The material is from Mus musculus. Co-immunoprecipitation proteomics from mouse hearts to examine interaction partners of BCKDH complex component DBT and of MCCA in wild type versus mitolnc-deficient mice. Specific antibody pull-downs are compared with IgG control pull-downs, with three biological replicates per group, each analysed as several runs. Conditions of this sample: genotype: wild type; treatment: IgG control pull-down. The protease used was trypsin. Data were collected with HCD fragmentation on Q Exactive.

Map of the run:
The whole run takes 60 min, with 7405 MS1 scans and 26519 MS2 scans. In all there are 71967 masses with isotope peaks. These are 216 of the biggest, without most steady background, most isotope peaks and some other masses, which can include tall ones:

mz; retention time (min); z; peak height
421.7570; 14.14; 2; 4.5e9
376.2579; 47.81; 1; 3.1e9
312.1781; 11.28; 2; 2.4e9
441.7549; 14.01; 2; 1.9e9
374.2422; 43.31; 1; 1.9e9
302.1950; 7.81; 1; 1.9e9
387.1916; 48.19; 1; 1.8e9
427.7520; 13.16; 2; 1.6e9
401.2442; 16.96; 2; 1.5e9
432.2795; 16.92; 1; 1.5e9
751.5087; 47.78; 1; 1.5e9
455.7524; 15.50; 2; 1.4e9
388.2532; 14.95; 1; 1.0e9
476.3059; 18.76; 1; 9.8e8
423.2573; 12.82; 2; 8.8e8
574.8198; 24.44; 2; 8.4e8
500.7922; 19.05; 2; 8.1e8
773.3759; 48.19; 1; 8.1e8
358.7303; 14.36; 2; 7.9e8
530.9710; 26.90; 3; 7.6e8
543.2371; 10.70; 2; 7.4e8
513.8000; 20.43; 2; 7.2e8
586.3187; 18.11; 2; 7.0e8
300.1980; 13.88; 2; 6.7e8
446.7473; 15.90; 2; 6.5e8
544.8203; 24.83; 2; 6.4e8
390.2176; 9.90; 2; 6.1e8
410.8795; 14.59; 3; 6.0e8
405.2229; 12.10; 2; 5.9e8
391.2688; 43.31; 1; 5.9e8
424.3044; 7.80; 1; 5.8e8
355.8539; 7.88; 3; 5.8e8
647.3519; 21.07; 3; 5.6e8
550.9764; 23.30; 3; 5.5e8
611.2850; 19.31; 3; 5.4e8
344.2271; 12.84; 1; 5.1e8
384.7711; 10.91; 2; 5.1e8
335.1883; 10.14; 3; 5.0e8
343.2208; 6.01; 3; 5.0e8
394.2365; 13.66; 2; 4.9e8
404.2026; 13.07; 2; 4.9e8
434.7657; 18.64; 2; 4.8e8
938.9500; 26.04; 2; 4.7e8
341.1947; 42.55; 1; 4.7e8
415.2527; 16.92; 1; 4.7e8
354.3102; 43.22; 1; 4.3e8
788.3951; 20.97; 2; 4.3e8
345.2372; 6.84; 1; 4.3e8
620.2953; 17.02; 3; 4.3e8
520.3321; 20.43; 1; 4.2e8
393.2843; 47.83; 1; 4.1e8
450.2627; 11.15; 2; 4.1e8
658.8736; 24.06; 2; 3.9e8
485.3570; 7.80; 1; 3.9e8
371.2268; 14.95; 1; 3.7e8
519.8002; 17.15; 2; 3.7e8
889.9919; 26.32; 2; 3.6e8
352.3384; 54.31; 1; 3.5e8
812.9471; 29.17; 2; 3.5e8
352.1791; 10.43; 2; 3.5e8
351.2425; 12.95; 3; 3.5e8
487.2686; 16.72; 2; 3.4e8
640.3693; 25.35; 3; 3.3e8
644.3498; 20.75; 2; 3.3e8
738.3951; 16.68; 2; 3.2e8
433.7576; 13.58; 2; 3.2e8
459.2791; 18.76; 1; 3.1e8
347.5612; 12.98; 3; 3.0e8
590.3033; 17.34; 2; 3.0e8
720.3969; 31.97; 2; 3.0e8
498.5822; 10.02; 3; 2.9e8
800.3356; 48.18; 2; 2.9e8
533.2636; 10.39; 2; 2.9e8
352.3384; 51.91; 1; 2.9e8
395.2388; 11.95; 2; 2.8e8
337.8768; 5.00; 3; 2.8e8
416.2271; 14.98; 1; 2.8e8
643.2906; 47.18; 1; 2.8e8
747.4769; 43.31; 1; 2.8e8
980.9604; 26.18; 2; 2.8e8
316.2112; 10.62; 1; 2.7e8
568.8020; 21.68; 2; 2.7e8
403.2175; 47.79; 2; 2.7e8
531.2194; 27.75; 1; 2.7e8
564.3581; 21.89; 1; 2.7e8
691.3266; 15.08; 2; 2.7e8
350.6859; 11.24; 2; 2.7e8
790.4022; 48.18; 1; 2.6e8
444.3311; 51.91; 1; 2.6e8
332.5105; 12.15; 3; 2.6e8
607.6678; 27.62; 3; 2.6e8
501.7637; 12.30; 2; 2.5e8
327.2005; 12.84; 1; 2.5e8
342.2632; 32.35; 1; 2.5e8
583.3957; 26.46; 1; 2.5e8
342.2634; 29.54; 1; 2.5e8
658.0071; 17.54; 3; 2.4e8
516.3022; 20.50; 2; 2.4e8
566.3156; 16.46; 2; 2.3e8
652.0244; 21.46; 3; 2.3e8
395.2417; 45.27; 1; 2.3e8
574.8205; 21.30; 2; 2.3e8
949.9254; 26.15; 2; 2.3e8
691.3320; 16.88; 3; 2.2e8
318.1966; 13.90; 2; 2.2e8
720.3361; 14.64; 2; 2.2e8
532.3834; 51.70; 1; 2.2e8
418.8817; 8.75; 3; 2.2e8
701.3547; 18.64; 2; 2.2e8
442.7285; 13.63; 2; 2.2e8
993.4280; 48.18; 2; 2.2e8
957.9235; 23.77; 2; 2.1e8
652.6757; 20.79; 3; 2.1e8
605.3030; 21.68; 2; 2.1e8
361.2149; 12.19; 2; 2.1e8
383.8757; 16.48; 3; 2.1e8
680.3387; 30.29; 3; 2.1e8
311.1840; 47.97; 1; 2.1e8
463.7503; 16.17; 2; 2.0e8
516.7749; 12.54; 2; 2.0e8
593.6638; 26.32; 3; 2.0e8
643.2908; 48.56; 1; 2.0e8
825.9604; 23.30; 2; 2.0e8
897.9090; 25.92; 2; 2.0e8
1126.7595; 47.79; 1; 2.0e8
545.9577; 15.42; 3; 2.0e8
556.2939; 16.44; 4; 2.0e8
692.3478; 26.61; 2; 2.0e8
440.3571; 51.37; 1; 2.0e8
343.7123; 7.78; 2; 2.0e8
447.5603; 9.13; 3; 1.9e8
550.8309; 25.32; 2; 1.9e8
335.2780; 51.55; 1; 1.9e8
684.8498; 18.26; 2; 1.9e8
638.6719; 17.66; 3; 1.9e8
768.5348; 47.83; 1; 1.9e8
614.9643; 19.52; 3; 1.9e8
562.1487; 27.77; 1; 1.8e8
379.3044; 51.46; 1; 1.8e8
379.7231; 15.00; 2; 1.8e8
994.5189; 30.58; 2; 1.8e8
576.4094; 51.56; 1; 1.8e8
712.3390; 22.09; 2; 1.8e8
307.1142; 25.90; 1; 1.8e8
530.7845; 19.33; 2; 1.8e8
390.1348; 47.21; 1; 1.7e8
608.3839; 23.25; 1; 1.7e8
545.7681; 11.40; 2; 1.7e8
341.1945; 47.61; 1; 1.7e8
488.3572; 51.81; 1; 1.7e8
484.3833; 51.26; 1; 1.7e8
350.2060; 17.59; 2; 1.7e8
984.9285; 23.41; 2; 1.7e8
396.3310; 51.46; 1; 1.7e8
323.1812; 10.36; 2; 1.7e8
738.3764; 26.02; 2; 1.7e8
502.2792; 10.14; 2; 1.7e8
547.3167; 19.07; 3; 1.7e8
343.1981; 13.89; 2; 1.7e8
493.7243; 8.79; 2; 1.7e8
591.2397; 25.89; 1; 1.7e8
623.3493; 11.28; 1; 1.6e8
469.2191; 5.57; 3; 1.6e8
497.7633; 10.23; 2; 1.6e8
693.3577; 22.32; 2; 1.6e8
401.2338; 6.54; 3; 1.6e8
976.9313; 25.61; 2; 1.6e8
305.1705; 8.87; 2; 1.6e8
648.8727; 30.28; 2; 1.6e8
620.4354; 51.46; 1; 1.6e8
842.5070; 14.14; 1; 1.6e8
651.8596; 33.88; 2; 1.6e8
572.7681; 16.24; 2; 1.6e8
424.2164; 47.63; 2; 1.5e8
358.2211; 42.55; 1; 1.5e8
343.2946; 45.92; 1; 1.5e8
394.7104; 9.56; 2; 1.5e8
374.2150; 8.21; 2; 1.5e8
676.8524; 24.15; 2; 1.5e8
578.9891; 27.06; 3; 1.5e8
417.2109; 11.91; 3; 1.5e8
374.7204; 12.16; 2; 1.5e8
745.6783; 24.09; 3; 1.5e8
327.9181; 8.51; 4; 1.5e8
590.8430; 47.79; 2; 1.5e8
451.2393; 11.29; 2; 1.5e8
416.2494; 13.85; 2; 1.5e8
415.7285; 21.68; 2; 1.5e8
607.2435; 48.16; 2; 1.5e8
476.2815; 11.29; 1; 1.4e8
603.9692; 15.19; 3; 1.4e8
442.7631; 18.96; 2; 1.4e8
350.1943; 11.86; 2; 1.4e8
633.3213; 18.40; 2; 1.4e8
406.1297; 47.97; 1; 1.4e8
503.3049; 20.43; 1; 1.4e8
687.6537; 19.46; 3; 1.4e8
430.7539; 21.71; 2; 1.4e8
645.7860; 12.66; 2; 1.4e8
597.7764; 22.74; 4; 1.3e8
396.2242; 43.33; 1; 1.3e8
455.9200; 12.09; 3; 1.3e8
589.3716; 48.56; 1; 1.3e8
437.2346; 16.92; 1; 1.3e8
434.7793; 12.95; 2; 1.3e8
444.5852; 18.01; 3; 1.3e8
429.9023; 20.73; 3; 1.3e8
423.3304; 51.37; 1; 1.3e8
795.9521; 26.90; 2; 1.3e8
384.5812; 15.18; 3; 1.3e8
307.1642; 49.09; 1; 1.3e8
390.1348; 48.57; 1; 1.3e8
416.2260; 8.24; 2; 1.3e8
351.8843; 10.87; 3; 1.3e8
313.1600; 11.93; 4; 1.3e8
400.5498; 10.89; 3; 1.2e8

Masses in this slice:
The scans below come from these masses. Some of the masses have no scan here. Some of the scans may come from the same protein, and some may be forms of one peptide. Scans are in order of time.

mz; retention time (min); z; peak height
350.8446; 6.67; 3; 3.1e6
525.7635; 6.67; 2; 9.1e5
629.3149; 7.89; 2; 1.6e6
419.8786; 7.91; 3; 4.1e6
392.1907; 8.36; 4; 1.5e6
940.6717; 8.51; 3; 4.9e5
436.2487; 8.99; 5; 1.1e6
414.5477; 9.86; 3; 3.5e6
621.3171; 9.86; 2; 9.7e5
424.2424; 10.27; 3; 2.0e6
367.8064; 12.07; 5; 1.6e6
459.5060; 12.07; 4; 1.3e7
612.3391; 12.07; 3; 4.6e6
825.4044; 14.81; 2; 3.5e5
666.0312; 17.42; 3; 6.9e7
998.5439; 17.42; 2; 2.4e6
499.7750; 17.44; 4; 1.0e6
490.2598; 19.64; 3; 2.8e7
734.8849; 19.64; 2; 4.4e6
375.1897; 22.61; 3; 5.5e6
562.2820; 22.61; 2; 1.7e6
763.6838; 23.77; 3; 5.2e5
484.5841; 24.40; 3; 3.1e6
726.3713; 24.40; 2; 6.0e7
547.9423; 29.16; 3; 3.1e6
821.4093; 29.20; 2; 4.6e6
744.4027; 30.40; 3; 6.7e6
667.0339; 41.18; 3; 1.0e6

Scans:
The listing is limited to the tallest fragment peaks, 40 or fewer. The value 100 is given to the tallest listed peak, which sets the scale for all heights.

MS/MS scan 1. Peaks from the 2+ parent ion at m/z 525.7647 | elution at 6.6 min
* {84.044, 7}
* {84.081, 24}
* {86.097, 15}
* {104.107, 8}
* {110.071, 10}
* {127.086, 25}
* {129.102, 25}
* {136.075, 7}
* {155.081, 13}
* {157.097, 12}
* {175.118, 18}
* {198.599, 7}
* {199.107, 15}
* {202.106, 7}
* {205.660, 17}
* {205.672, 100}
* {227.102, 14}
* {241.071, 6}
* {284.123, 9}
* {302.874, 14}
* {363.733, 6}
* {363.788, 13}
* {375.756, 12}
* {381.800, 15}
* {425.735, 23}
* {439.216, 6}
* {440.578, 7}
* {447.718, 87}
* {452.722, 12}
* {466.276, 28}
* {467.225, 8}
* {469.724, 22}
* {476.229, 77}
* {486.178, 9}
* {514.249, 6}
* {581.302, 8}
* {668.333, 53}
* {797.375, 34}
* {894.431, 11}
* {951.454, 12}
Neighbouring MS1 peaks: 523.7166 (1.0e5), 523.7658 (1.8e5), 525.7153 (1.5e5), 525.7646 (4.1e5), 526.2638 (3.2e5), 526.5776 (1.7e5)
Possible sequences:
* VGPESDKYR [99%]
From: Fibrinogen gamma chain (Fgg, Q8VCM7)
Peak labels: 84.044 is imm. E-H2O, 84.081 is imm. K-NH3, 127.086 is int GP-CO, 129.102 is a2, 136.075 is imm. Y, 155.081 is int GP, 157.097 is b2, 175.118 is y1, 199.107 is int PE-CO, 227.102 is int PE, 284.123 is int GPE, 447.718 is y7++, 466.276 is y3, 467.225 is y8-H2O++, 476.229 is y8++, 581.302 is y4, 668.333 is y5, 797.375 is y6, 894.431 is y7, 951.454 is y8

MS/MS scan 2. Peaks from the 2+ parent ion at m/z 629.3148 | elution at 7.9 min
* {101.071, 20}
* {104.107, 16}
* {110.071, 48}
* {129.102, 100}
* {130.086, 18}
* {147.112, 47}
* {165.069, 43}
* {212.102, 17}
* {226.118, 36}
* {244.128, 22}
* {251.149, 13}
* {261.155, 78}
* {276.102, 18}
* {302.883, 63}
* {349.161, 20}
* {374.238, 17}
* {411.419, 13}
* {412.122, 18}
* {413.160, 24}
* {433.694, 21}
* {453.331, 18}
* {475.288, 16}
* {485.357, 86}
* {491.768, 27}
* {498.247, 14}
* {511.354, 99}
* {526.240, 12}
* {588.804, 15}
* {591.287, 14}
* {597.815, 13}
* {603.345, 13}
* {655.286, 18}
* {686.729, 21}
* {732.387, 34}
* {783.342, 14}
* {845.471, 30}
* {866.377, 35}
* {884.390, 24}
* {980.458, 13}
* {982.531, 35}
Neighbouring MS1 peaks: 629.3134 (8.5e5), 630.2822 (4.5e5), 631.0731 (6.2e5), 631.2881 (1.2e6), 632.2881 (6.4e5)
Possible sequences:
* M(ox)QHLEQTLNK [99%]
From: Alpha-1-antitrypsin 1-5 (Serpina1e, Q00898) (or a close relative)
Peak labels: 101.071 is imm. Q, 110.071 is imm. H, 129.102 is y1-H2O, 130.086 is y1-NH3, 147.112 is y1, 212.102 is b2-CH4SO, 244.128 is y2-NH3, 251.149 is int HL, 261.155 is y2, 276.102 is b2, 349.161 is b3-CH4SO, 374.238 is y3, 413.160 is b3, 433.694 is b7-H2O++, 475.288 is y4, 491.768 is y8++, 498.247 is a4, 526.240 is b4, 591.287 is b5-CH4SO, 603.345 is y5, 655.286 is b5, 732.387 is y6, 783.342 is b6, 845.471 is y7, 866.377 is b7-H2O, 884.390 is b7, 980.458 is b8-NH3, 982.531 is y8

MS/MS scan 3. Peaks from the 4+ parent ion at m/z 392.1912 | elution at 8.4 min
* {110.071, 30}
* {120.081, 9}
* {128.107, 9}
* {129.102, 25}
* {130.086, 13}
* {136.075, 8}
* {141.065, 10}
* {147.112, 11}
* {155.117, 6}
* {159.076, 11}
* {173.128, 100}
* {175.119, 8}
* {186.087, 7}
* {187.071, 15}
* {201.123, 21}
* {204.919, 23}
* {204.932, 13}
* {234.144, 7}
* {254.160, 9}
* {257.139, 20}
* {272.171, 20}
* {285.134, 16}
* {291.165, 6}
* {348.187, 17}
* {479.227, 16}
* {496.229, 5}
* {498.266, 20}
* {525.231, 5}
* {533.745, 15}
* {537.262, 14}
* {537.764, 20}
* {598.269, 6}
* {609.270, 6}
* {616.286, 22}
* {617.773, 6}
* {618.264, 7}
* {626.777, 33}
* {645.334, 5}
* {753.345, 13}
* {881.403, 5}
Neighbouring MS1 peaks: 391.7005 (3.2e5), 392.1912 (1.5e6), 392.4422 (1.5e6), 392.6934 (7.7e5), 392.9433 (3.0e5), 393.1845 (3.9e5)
Possible sequences:
* LSIGEGQQHHMGGSK [99%]
From: Fibrinogen gamma chain (Fgg, Q8VCM7)
Peak labels: 110.071 is imm. H, 129.102 is y1-H2O, 130.086 is y1-NH3, 147.112 is y1, 159.076 is int GE-CO, 173.128 is a2, 186.087 is int GQ, 187.071 is int GE, 201.123 is b2, 234.144 is y2, 291.165 is y3, 348.187 is y4, 479.227 is y5, 496.229 is y9-H2O++, 525.231 is y10-NH3++, 533.745 is y10++, 598.269 is y11++, 616.286 is y6, 617.773 is y12-H2O++, 618.264 is y12-NH3++, 626.777 is y12++, 753.345 is y7, 881.403 is y8

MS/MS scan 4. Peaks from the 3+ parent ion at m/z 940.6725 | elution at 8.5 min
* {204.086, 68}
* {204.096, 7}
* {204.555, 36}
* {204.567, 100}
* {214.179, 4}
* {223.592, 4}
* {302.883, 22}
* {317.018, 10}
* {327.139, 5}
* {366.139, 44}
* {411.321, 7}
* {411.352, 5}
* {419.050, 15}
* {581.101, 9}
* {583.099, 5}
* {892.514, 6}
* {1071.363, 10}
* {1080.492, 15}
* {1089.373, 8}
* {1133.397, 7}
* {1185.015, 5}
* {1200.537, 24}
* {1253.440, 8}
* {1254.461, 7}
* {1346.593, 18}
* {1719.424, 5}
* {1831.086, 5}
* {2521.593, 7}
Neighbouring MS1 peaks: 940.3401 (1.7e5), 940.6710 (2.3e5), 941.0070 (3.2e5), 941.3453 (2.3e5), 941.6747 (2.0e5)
Possible sequences: unidentified

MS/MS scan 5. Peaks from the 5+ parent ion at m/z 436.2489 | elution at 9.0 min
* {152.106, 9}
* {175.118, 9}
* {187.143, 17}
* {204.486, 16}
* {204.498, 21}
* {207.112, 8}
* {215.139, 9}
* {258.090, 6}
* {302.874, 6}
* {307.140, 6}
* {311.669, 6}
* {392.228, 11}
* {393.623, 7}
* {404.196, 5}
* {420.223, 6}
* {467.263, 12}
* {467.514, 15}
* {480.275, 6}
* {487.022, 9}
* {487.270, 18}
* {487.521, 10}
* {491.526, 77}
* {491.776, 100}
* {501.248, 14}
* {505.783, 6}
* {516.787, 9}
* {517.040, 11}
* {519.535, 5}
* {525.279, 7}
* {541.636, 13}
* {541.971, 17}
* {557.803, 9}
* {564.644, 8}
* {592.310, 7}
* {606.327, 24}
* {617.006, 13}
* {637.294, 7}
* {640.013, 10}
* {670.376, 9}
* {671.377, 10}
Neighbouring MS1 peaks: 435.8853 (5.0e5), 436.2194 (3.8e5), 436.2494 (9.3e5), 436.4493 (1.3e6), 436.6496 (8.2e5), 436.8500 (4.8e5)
Possible sequences:
* LTPSRPSPLPHRPR(me2)GGGGGPR [20%]
* LTPSRPSPLPHR(me2)PRGGGGGPR [10%]
* none of these [70%]
The doubt is over which residue is modified.
From: KH domain-containing, RNA-binding, signal transduction-associated protein 1 (Khdrbs1, Q60749), if the peptide is right
Peak labels, taking the likeliest candidate: 175.118 is y1, 187.143 is a2, 215.139 is b2, 480.275 is y14+++, 525.279 is int PSRPS, 541.636 is y16+++, 541.971 is y16+++ isotope, 557.803 is y11-NH3++, 606.327 is y12-NH3++, 617.006 is b18+++, 670.376 is b12++, 671.377 is y13++

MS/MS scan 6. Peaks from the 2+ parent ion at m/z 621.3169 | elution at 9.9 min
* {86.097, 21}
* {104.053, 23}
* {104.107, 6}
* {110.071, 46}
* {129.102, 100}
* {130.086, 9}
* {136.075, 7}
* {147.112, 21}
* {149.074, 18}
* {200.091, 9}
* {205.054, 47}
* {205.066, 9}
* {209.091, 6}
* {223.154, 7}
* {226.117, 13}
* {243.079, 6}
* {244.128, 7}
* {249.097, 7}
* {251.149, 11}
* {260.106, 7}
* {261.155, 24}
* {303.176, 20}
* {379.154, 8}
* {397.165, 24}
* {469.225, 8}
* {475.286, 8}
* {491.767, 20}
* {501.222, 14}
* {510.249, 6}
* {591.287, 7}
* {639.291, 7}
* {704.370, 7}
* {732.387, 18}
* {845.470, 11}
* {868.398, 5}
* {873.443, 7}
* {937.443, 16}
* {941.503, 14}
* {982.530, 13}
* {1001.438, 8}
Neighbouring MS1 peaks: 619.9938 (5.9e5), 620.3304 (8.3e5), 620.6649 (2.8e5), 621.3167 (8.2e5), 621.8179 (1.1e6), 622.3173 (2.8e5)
Relative to scan 2, this peptide measures about 16.00 Da lighter. The peaks in common include scan 2's y1, y2, y4, y6, y7, y8 and y8++. Shifted by that mass: that scan's b2 to 260.106, b3 to 397.165, b4 to 510.249, b5 to 639.291, b7 to 868.398.
Possible sequences:
* MQHLEQTLNK [99%]
From: Alpha-1-antitrypsin 1-5 (Serpina1e, Q00898) (or a close relative)
Peak labels: 86.097 is imm. L/I, 104.053 is imm. M, 110.071 is imm. H, 129.102 is y1-H2O, 130.086 is y1-NH3, 147.112 is y1, 223.154 is int HL-CO, 243.079 is b2-NH3, 244.128 is y2-NH3, 251.149 is int HL, 260.106 is b2, 261.155 is y2, 379.154 is b3-H2O, 397.165 is b3, 475.286 is y4, 491.767 is y8++, 510.249 is b4, 639.291 is b5, 732.387 is y6, 845.470 is y7, 868.398 is b7, 982.530 is y8

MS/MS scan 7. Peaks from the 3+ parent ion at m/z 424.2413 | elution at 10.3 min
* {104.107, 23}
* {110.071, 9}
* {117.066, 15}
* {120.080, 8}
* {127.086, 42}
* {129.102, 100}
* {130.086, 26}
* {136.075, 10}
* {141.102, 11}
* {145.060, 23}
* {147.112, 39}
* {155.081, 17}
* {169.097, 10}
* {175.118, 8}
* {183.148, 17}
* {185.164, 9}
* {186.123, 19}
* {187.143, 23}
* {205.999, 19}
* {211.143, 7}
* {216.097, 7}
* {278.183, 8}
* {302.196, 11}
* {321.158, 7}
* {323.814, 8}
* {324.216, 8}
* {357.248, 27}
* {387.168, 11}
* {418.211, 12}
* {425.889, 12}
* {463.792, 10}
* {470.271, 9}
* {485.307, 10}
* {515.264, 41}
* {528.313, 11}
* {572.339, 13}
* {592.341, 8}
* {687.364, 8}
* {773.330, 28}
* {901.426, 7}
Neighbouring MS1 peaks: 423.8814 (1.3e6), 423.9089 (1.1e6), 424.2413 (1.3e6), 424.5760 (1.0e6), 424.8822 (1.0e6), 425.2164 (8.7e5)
Possible sequences:
* SGAELVRPGASVK [90%]
From: Igh protein (Igh, Q505N9)
Peak labels: 117.066 is a2, 129.102 is y1-H2O, 130.086 is y1-NH3, 145.060 is b2, 147.112 is y1, 216.097 is b3, 463.792 is y9++, 528.313 is y10++, 592.341 is y12++

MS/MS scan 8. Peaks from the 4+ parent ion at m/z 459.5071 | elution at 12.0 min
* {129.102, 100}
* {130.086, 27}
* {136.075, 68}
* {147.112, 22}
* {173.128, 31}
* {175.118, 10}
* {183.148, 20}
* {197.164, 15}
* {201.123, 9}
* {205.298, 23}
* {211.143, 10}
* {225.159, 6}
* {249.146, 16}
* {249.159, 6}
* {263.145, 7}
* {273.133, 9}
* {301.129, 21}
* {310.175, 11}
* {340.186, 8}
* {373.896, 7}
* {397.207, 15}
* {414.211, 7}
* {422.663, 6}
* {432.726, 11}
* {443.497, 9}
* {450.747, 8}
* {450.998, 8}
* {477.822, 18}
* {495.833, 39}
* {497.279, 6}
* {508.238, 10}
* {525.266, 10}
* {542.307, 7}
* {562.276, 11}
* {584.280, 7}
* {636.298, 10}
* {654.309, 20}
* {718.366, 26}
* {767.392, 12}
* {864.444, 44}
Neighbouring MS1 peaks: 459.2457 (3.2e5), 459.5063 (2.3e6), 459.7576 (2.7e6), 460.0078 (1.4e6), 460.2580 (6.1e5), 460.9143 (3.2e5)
Possible sequences:
* KIYHTSIKPLEQSYK [99%]
From: Sarcalumenin (Srl, Q7TQ48)
Peak labels: 129.102 is y1-H2O, 130.086 is y1-NH3, 136.075 is imm. Y, 147.112 is y1, 225.159 is b2-NH3, 263.145 is b4-NH3++, 310.175 is y2, 340.186 is int PLE, 397.207 is y3, 414.211 is int IYH, 432.726 is y7++, 508.238 is y4-NH3, 525.266 is y4, 542.307 is b4, 636.298 is y5-H2O, 654.309 is y5, 767.392 is y6, 864.444 is y7

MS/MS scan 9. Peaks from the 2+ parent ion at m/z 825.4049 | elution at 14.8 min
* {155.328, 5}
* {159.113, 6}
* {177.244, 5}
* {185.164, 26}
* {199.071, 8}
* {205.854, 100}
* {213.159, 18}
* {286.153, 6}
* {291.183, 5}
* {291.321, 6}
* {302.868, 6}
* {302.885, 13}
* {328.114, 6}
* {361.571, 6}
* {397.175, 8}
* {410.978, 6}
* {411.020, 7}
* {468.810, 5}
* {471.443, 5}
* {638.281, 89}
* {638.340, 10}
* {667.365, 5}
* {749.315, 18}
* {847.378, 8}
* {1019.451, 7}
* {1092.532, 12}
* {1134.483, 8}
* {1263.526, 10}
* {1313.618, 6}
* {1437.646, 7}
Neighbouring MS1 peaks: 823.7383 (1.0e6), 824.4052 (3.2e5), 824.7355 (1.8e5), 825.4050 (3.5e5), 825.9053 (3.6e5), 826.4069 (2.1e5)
Possible sequences:
* LVESEGGLVQPGSSM(diox)K [40%]
* none of these [60%]
From: Immunoglobulin heavy variable 5-16 (Ighv5-16, A0A0B4J1P4), if the peptide is right
Peak labels: 185.164 is a2, 213.159 is b2, 397.175 is y3, 638.281 is y6, 749.315 is y7-NH3, 1092.532 is y11, 1437.646 is y14

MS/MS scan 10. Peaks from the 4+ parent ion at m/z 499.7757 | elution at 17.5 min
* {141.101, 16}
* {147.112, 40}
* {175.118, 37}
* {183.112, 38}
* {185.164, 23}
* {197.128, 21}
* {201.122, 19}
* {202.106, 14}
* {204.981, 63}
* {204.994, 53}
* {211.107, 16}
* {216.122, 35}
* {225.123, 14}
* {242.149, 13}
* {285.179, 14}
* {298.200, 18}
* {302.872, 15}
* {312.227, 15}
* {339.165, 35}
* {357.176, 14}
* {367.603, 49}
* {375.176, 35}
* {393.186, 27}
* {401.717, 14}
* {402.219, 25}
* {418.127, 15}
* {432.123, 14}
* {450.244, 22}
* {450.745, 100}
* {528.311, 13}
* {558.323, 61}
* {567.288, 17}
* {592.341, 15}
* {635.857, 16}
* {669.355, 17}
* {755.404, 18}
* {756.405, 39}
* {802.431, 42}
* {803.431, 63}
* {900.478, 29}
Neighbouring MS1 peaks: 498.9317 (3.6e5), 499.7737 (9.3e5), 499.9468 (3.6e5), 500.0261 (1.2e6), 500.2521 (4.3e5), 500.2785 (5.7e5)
Relative to scan 7, this peptide measures about 725.37 Da heavier. The peaks in common include that scan's y1, y10++ and y12++.
Possible sequences:
* EVQLQQSGAELVRPGASVK [90%]
From: Igh protein (Igh, Q505N9)
Peak labels: 147.112 is y1, 201.122 is a2, 211.107 is b2-H2O, 339.165 is b3-H2O, 357.176 is b3, 528.311 is y10++, 558.323 is y6, 592.341 is y12++, 635.857 is y13++, 755.404 is y15-NH3++

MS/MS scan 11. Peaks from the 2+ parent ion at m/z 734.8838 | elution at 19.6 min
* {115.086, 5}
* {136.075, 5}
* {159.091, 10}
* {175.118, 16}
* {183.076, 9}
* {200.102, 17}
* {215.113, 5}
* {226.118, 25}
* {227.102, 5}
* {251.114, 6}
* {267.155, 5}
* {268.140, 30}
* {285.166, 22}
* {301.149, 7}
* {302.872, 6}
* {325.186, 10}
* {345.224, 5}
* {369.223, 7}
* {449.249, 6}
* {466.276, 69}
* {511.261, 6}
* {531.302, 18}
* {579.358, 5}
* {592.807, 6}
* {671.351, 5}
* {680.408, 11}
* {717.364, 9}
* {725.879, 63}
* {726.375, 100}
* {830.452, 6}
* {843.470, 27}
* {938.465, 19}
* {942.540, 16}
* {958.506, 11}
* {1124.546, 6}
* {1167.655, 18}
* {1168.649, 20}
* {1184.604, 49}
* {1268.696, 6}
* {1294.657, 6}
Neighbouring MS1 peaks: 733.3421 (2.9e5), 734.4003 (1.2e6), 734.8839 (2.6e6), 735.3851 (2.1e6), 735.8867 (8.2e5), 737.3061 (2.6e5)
Possible sequences:
* QRPEQGLEWIGR [99%]
From: a variant or close relative of Igh protein (Igh, Q505N9)
Peak labels: 159.091 is imm. W, 175.118 is y1, 215.113 is y2-NH3, 227.102 is int PE, 267.155 is b2-H2O, 268.140 is b2-NH3, 285.166 is b2, 345.224 is y3, 511.261 is b4, 531.302 is y4, 592.807 is y10++, 725.879 is parent-H2O++, 726.375 is parent-NH3++, 830.452 is y7, 938.465 is b8, 958.506 is y8, 1124.546 is b9, 1184.604 is y10, 1294.657 is b11
Probable second peptide in the scan: AQTPQVYTIPPPR (2+, m/z 734.40): 200.102 is b2, 301.149 is b3, 369.223 is y3, 466.276 is y4, 579.358 is y5, 680.408 is y6, 843.470 is y7, 942.540 is y8, 1167.655 is y10, 1268.696 is y11

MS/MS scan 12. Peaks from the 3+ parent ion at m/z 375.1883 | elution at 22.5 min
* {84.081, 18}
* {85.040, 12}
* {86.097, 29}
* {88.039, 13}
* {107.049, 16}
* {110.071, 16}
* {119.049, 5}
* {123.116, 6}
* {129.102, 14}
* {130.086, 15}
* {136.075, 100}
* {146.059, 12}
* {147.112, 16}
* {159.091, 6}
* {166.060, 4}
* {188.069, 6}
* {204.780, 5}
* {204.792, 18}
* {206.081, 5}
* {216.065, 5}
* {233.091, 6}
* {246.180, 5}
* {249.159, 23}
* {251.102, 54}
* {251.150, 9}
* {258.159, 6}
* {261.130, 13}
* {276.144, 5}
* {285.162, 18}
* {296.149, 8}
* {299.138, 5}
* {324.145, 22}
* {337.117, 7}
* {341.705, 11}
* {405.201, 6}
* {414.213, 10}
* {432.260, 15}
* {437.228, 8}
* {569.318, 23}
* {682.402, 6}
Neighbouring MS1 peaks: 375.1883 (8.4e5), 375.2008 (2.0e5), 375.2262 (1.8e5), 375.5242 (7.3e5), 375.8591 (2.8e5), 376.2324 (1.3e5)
Possible sequences:
* DYYLHWVK [98%]
From: Single chain Fv (scFv-A36, A0A679F8Q6)
Peak labels: 84.081 is imm. K-NH3, 86.097 is imm. L/I, 88.039 is a1, 110.071 is imm. H, 129.102 is y1-H2O, 130.086 is y1-NH3, 136.075 is imm. Y, 147.112 is y1, 159.091 is imm. W, 246.180 is y2, 251.102 is a2, 251.150 is int LH, 285.162 is y4++, 296.149 is int HW-CO, 324.145 is int HW, 341.705 is y5++, 414.213 is int YLH, 432.260 is y3, 437.228 is int LHW, 569.318 is y4, 682.402 is y5

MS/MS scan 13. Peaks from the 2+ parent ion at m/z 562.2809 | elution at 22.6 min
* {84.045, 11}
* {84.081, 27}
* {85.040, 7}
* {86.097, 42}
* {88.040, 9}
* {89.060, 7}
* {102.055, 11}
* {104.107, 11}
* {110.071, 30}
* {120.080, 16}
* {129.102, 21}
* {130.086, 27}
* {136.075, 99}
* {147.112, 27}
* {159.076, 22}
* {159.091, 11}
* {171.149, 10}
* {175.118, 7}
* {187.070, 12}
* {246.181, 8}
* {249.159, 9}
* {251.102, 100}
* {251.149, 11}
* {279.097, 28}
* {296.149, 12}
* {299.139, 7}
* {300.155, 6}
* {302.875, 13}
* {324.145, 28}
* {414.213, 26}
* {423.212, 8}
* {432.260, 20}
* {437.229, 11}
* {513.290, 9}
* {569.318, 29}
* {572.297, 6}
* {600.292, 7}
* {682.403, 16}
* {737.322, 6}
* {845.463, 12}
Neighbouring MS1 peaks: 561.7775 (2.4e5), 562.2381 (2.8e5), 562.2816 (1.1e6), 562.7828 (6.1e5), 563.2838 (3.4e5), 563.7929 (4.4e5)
The same neutral mass as scan 12, in a different charge state and at about the same time. The peaks in common include scan 12's y1, y2, y3, y4 and y5.
Possible sequences:
* DYYLHWVK [98%]
From: Single chain Fv (scFv-A36, A0A679F8Q6)
Peak labels: 84.081 is imm. K-NH3, 86.097 is imm. L/I, 88.040 is a1, 110.071 is imm. H, 129.102 is y1-H2O, 130.086 is y1-NH3, 136.075 is imm. Y, 147.112 is y1, 159.091 is imm. W, 246.181 is y2, 251.102 is a2, 251.149 is int LH, 279.097 is b2, 296.149 is int HW-CO, 324.145 is int HW, 414.213 is int YLH, 423.212 is int HWV, 432.260 is y3, 437.229 is int LHW, 569.318 is y4, 600.292 is int YLHW, 682.403 is y5, 845.463 is y6

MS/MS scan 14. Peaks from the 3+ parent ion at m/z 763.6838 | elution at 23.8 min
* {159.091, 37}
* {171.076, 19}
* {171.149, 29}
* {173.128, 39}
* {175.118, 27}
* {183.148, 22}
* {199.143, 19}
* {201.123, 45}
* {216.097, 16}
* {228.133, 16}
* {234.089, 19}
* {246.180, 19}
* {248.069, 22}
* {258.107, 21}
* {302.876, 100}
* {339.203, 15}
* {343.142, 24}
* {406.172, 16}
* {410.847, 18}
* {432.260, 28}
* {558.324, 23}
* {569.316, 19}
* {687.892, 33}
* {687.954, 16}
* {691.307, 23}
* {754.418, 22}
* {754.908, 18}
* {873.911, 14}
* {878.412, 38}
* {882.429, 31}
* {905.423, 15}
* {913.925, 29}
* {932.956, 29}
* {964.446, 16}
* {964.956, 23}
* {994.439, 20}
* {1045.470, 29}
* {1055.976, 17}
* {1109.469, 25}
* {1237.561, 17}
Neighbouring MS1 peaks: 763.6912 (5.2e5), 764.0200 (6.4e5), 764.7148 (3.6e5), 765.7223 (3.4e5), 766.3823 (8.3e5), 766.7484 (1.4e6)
Possible sequences:
* LSC(cam)TASGFNIKDDYM(ox)HWVK via the M+1 peak [90%]
From: a variant or close relative of Igh protein (Igh, Q505N9)
Peak labels: 159.091 is imm. W, 173.128 is a2, 201.123 is b2, 216.097 is int ASG, 246.180 is y2, 343.142 is b3-H2O, 406.172 is int SGFN, 432.260 is y3, 569.316 is y4, 878.412 is y14++, 913.925 is y15++, 964.446 is y16++, 964.956 is y16++ isotope, 994.439 is y7, 1045.470 is y8-CH4SO, 1109.469 is y8, 1237.561 is y9

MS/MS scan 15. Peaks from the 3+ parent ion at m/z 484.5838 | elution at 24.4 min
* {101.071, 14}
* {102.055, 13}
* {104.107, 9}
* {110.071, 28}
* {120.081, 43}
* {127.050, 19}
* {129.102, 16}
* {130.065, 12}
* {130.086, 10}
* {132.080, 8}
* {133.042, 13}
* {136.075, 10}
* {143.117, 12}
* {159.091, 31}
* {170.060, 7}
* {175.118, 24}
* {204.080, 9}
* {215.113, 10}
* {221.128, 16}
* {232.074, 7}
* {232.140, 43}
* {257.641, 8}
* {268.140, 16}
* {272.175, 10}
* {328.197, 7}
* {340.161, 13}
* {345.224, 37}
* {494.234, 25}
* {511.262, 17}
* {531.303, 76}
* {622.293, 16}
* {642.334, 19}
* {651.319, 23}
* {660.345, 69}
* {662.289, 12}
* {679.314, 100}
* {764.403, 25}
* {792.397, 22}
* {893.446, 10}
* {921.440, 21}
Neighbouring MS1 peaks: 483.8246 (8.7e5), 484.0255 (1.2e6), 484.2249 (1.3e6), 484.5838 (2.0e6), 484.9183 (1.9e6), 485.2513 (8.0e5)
Against scan 11, this peptide measures about 17.02 Da lighter. The peaks in common include that scan's y1, y3 and y4. Shifted by that mass: that scan's b2 to 268.140, b4 to 494.234, b8 to 921.440.
Possible sequences:
* (pyro)-QRPEQGLEWIGR [99%]
From: a variant or close relative of Igh protein (Igh, Q505N9)
Peak labels: 101.071 is imm. Q, 102.055 is imm. E, 159.091 is imm. W, 175.118 is y1, 215.113 is y2-NH3, 232.140 is y2, 257.641 is y4-NH3++, 268.140 is b2, 328.197 is y3-NH3, 340.161 is b6++, 345.224 is y3, 494.234 is b4, 511.262 is int RPEQ, 531.303 is y4, 622.293 is b5, 642.334 is y5-H2O, 651.319 is a6, 660.345 is y5, 662.289 is b6-NH3, 679.314 is b6, 764.403 is a7, 792.397 is b7, 893.446 is a8, 921.440 is b8

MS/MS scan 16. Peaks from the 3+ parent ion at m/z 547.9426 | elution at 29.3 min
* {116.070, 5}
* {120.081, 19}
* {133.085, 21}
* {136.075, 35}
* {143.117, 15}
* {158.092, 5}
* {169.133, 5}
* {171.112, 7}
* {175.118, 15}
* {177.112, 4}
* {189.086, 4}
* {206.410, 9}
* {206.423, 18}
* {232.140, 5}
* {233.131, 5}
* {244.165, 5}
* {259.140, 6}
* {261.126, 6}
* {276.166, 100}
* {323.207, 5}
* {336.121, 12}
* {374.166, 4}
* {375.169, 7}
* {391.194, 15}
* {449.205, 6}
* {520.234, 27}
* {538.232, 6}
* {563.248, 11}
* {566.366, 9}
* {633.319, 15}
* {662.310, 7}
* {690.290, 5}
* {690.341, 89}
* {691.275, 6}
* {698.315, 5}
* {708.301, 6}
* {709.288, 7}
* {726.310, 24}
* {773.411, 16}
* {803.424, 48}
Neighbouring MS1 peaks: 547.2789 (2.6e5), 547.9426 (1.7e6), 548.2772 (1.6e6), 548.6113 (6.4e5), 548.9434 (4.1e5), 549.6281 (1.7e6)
Possible sequences:
* STM(ox)INYLLGLEDTR [99%]
From: Sarcalumenin (Srl, Q7TQ48)
Peak labels: 136.075 is imm. Y, 143.117 is int LG-CO, 158.092 is y1-NH3, 171.112 is int LG, 175.118 is y1, 189.086 is b2, 233.131 is int M(ox)I-CO, 259.140 is y2-NH3, 261.126 is int M(ox)I, 276.166 is y2, 336.121 is b3, 374.166 is y3-NH3, 375.169 is int M(ox)IN, 391.194 is y3, 449.205 is b4, 520.234 is y4, 538.232 is int M(ox)INY, 563.248 is b5, 633.319 is y5, 662.310 is b6-CH4SO, 690.341 is y6, 698.315 is a6, 708.301 is b6-H2O, 709.288 is b6-NH3, 726.310 is b6, 803.424 is y7

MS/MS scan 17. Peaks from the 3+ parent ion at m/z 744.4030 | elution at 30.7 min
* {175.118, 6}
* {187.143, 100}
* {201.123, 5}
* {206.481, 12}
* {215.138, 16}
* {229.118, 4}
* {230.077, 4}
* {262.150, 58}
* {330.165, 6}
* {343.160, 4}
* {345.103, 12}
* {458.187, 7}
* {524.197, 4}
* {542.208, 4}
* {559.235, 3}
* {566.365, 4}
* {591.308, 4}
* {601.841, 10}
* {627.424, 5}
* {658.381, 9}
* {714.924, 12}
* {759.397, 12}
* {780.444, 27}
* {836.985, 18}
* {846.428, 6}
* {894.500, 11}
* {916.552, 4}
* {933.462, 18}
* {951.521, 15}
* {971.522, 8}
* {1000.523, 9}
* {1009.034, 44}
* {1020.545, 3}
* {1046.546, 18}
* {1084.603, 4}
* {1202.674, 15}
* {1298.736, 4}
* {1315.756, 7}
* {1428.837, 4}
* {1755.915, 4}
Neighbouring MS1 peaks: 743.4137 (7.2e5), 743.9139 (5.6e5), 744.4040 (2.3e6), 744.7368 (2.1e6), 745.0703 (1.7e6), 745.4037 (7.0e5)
Possible sequences:
* TLDNDIMLIKLSSP(ox)VTLN(deam)AR [90%]
From: trypsin (Try10, Q792Z1)
Peak labels: 175.118 is y1, 187.143 is a2, 201.123 is int LS, 215.138 is b2, 229.118 is int LD, 230.077 is int DN, 330.165 is b3, 343.160 is int LDN, 345.103 is int DND, 458.187 is int LDND, 542.208 is b5-NH3, 559.235 is b5, 601.841 is y11++, 658.381 is y12++, 714.924 is y13++, 780.444 is y14++, 836.985 is y15++, 894.500 is y16++, 951.521 is y17++, 1000.523 is y18-NH3++, 1009.034 is y18++, 1202.674 is y11, 1298.736 is y12-NH3, 1315.756 is y12, 1428.837 is y13

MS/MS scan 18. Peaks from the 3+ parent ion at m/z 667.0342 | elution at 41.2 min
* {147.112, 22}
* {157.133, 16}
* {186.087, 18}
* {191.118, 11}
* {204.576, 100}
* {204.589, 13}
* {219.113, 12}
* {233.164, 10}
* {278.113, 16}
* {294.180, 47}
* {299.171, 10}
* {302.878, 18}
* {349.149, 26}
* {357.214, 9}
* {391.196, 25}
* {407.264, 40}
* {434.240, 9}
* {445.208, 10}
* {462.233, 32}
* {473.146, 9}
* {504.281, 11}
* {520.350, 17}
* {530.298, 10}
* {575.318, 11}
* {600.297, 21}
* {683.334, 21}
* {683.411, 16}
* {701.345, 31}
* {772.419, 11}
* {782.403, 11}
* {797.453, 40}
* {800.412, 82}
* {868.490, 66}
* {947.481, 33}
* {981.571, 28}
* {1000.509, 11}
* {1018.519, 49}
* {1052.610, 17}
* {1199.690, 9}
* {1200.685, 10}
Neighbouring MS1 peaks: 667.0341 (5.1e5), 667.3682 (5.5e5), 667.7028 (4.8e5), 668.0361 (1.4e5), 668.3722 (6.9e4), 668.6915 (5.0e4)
Possible sequences:
* KLDQDTVFALANYILFK [99%]
From: Alpha-1-antitrypsin 1-3 (Serpina1c, Q00896) (or a close relative)
Peak labels: 147.112 is y1, 186.087 is int AN, 191.118 is int FA-CO, 219.113 is int FA, 278.113 is int NY, 294.180 is y2, 299.171 is int LAN, 349.149 is int ANY, 357.214 is b3, 391.196 is int NYI, 407.264 is y3, 462.233 is int LANY, 504.281 is int NYIL, 520.350 is y4, 600.297 is b5, 683.334 is b6-H2O, 683.411 is y5, 701.345 is b6, 772.419 is a7, 782.403 is b7-H2O, 797.453 is y6, 800.412 is b7, 868.490 is y7, 947.481 is b8, 981.571 is y8, 1000.509 is b9-H2O, 1018.519 is b9, 1052.610 is y9

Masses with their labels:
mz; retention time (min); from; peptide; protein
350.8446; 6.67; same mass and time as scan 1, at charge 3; VGPESDKYR; Fgg
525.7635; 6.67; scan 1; VGPESDKYR; Fgg
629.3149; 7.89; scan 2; M(ox)QHLEQTLNK; Serpina1e (or a close relative)
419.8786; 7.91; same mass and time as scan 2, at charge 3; M(ox)QHLEQTLNK; Serpina1e (or a close relative)
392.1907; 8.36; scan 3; LSIGEGQQHHMGGSK; Fgg
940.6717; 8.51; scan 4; unknown; -
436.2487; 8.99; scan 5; LTPSRPSPLPHRPR(me2)GGGGGPR (only a guess); Khdrbs1, if the peptide is right
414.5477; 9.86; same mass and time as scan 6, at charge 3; MQHLEQTLNK; Serpina1e (or a close relative)
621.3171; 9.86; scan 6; MQHLEQTLNK; Serpina1e (or a close relative)
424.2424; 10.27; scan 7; SGAELVRPGASVK; Igh
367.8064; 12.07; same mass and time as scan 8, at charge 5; KIYHTSIKPLEQSYK; Srl
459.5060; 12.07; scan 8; KIYHTSIKPLEQSYK; Srl
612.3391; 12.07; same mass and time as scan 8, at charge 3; KIYHTSIKPLEQSYK; Srl
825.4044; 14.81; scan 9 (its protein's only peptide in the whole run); LVESEGGLVQPGSSM(diox)K (only a guess); Ighv5-16, if the peptide is right (rests on one peptide)
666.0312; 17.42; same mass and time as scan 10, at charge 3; EVQLQQSGAELVRPGASVK; Igh
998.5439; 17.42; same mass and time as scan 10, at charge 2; EVQLQQSGAELVRPGASVK; Igh
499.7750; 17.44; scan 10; EVQLQQSGAELVRPGASVK; Igh
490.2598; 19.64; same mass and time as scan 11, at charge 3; QRPEQGLEWIGR; a variant or close relative of Igh
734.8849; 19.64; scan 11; QRPEQGLEWIGR; a variant or close relative of Igh
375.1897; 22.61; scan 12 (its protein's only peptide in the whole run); DYYLHWVK; scFv-A36 (rests on one peptide)
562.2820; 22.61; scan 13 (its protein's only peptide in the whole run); DYYLHWVK; scFv-A36 (rests on one peptide)
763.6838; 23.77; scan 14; LSC(cam)TASGFNIKDDYM(ox)HWVK via the M+1 peak; a variant or close relative of Igh
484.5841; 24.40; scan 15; (pyro)-QRPEQGLEWIGR; a variant or close relative of Igh
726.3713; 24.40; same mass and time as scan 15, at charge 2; (pyro)-QRPEQGLEWIGR; a variant or close relative of Igh
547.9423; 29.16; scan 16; STM(ox)INYLLGLEDTR; Srl
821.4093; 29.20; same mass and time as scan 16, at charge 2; STM(ox)INYLLGLEDTR; Srl
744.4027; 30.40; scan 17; TLDNDIMLIKLSSP(ox)VTLN(deam)AR; Try10
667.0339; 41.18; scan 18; KLDQDTVFALANYILFK; Serpina1c (or a close relative)

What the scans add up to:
- Scans 1 and 3: 2 peptides of Fibrinogen gamma chain (Fgg, Q8VCM7). These scans cover residues 292-300 and 417-431 of its 436 residues.
- Scans 7, 10, 11, 14 and 15: 4 peptides of Igh protein (Igh, Q505N9) or of its close relatives.
- Scans 8 and 16: 2 peptides of Sarcalumenin (Srl, Q7TQ48). These scans cover residues 61-75 and 106-119 of its 472 residues.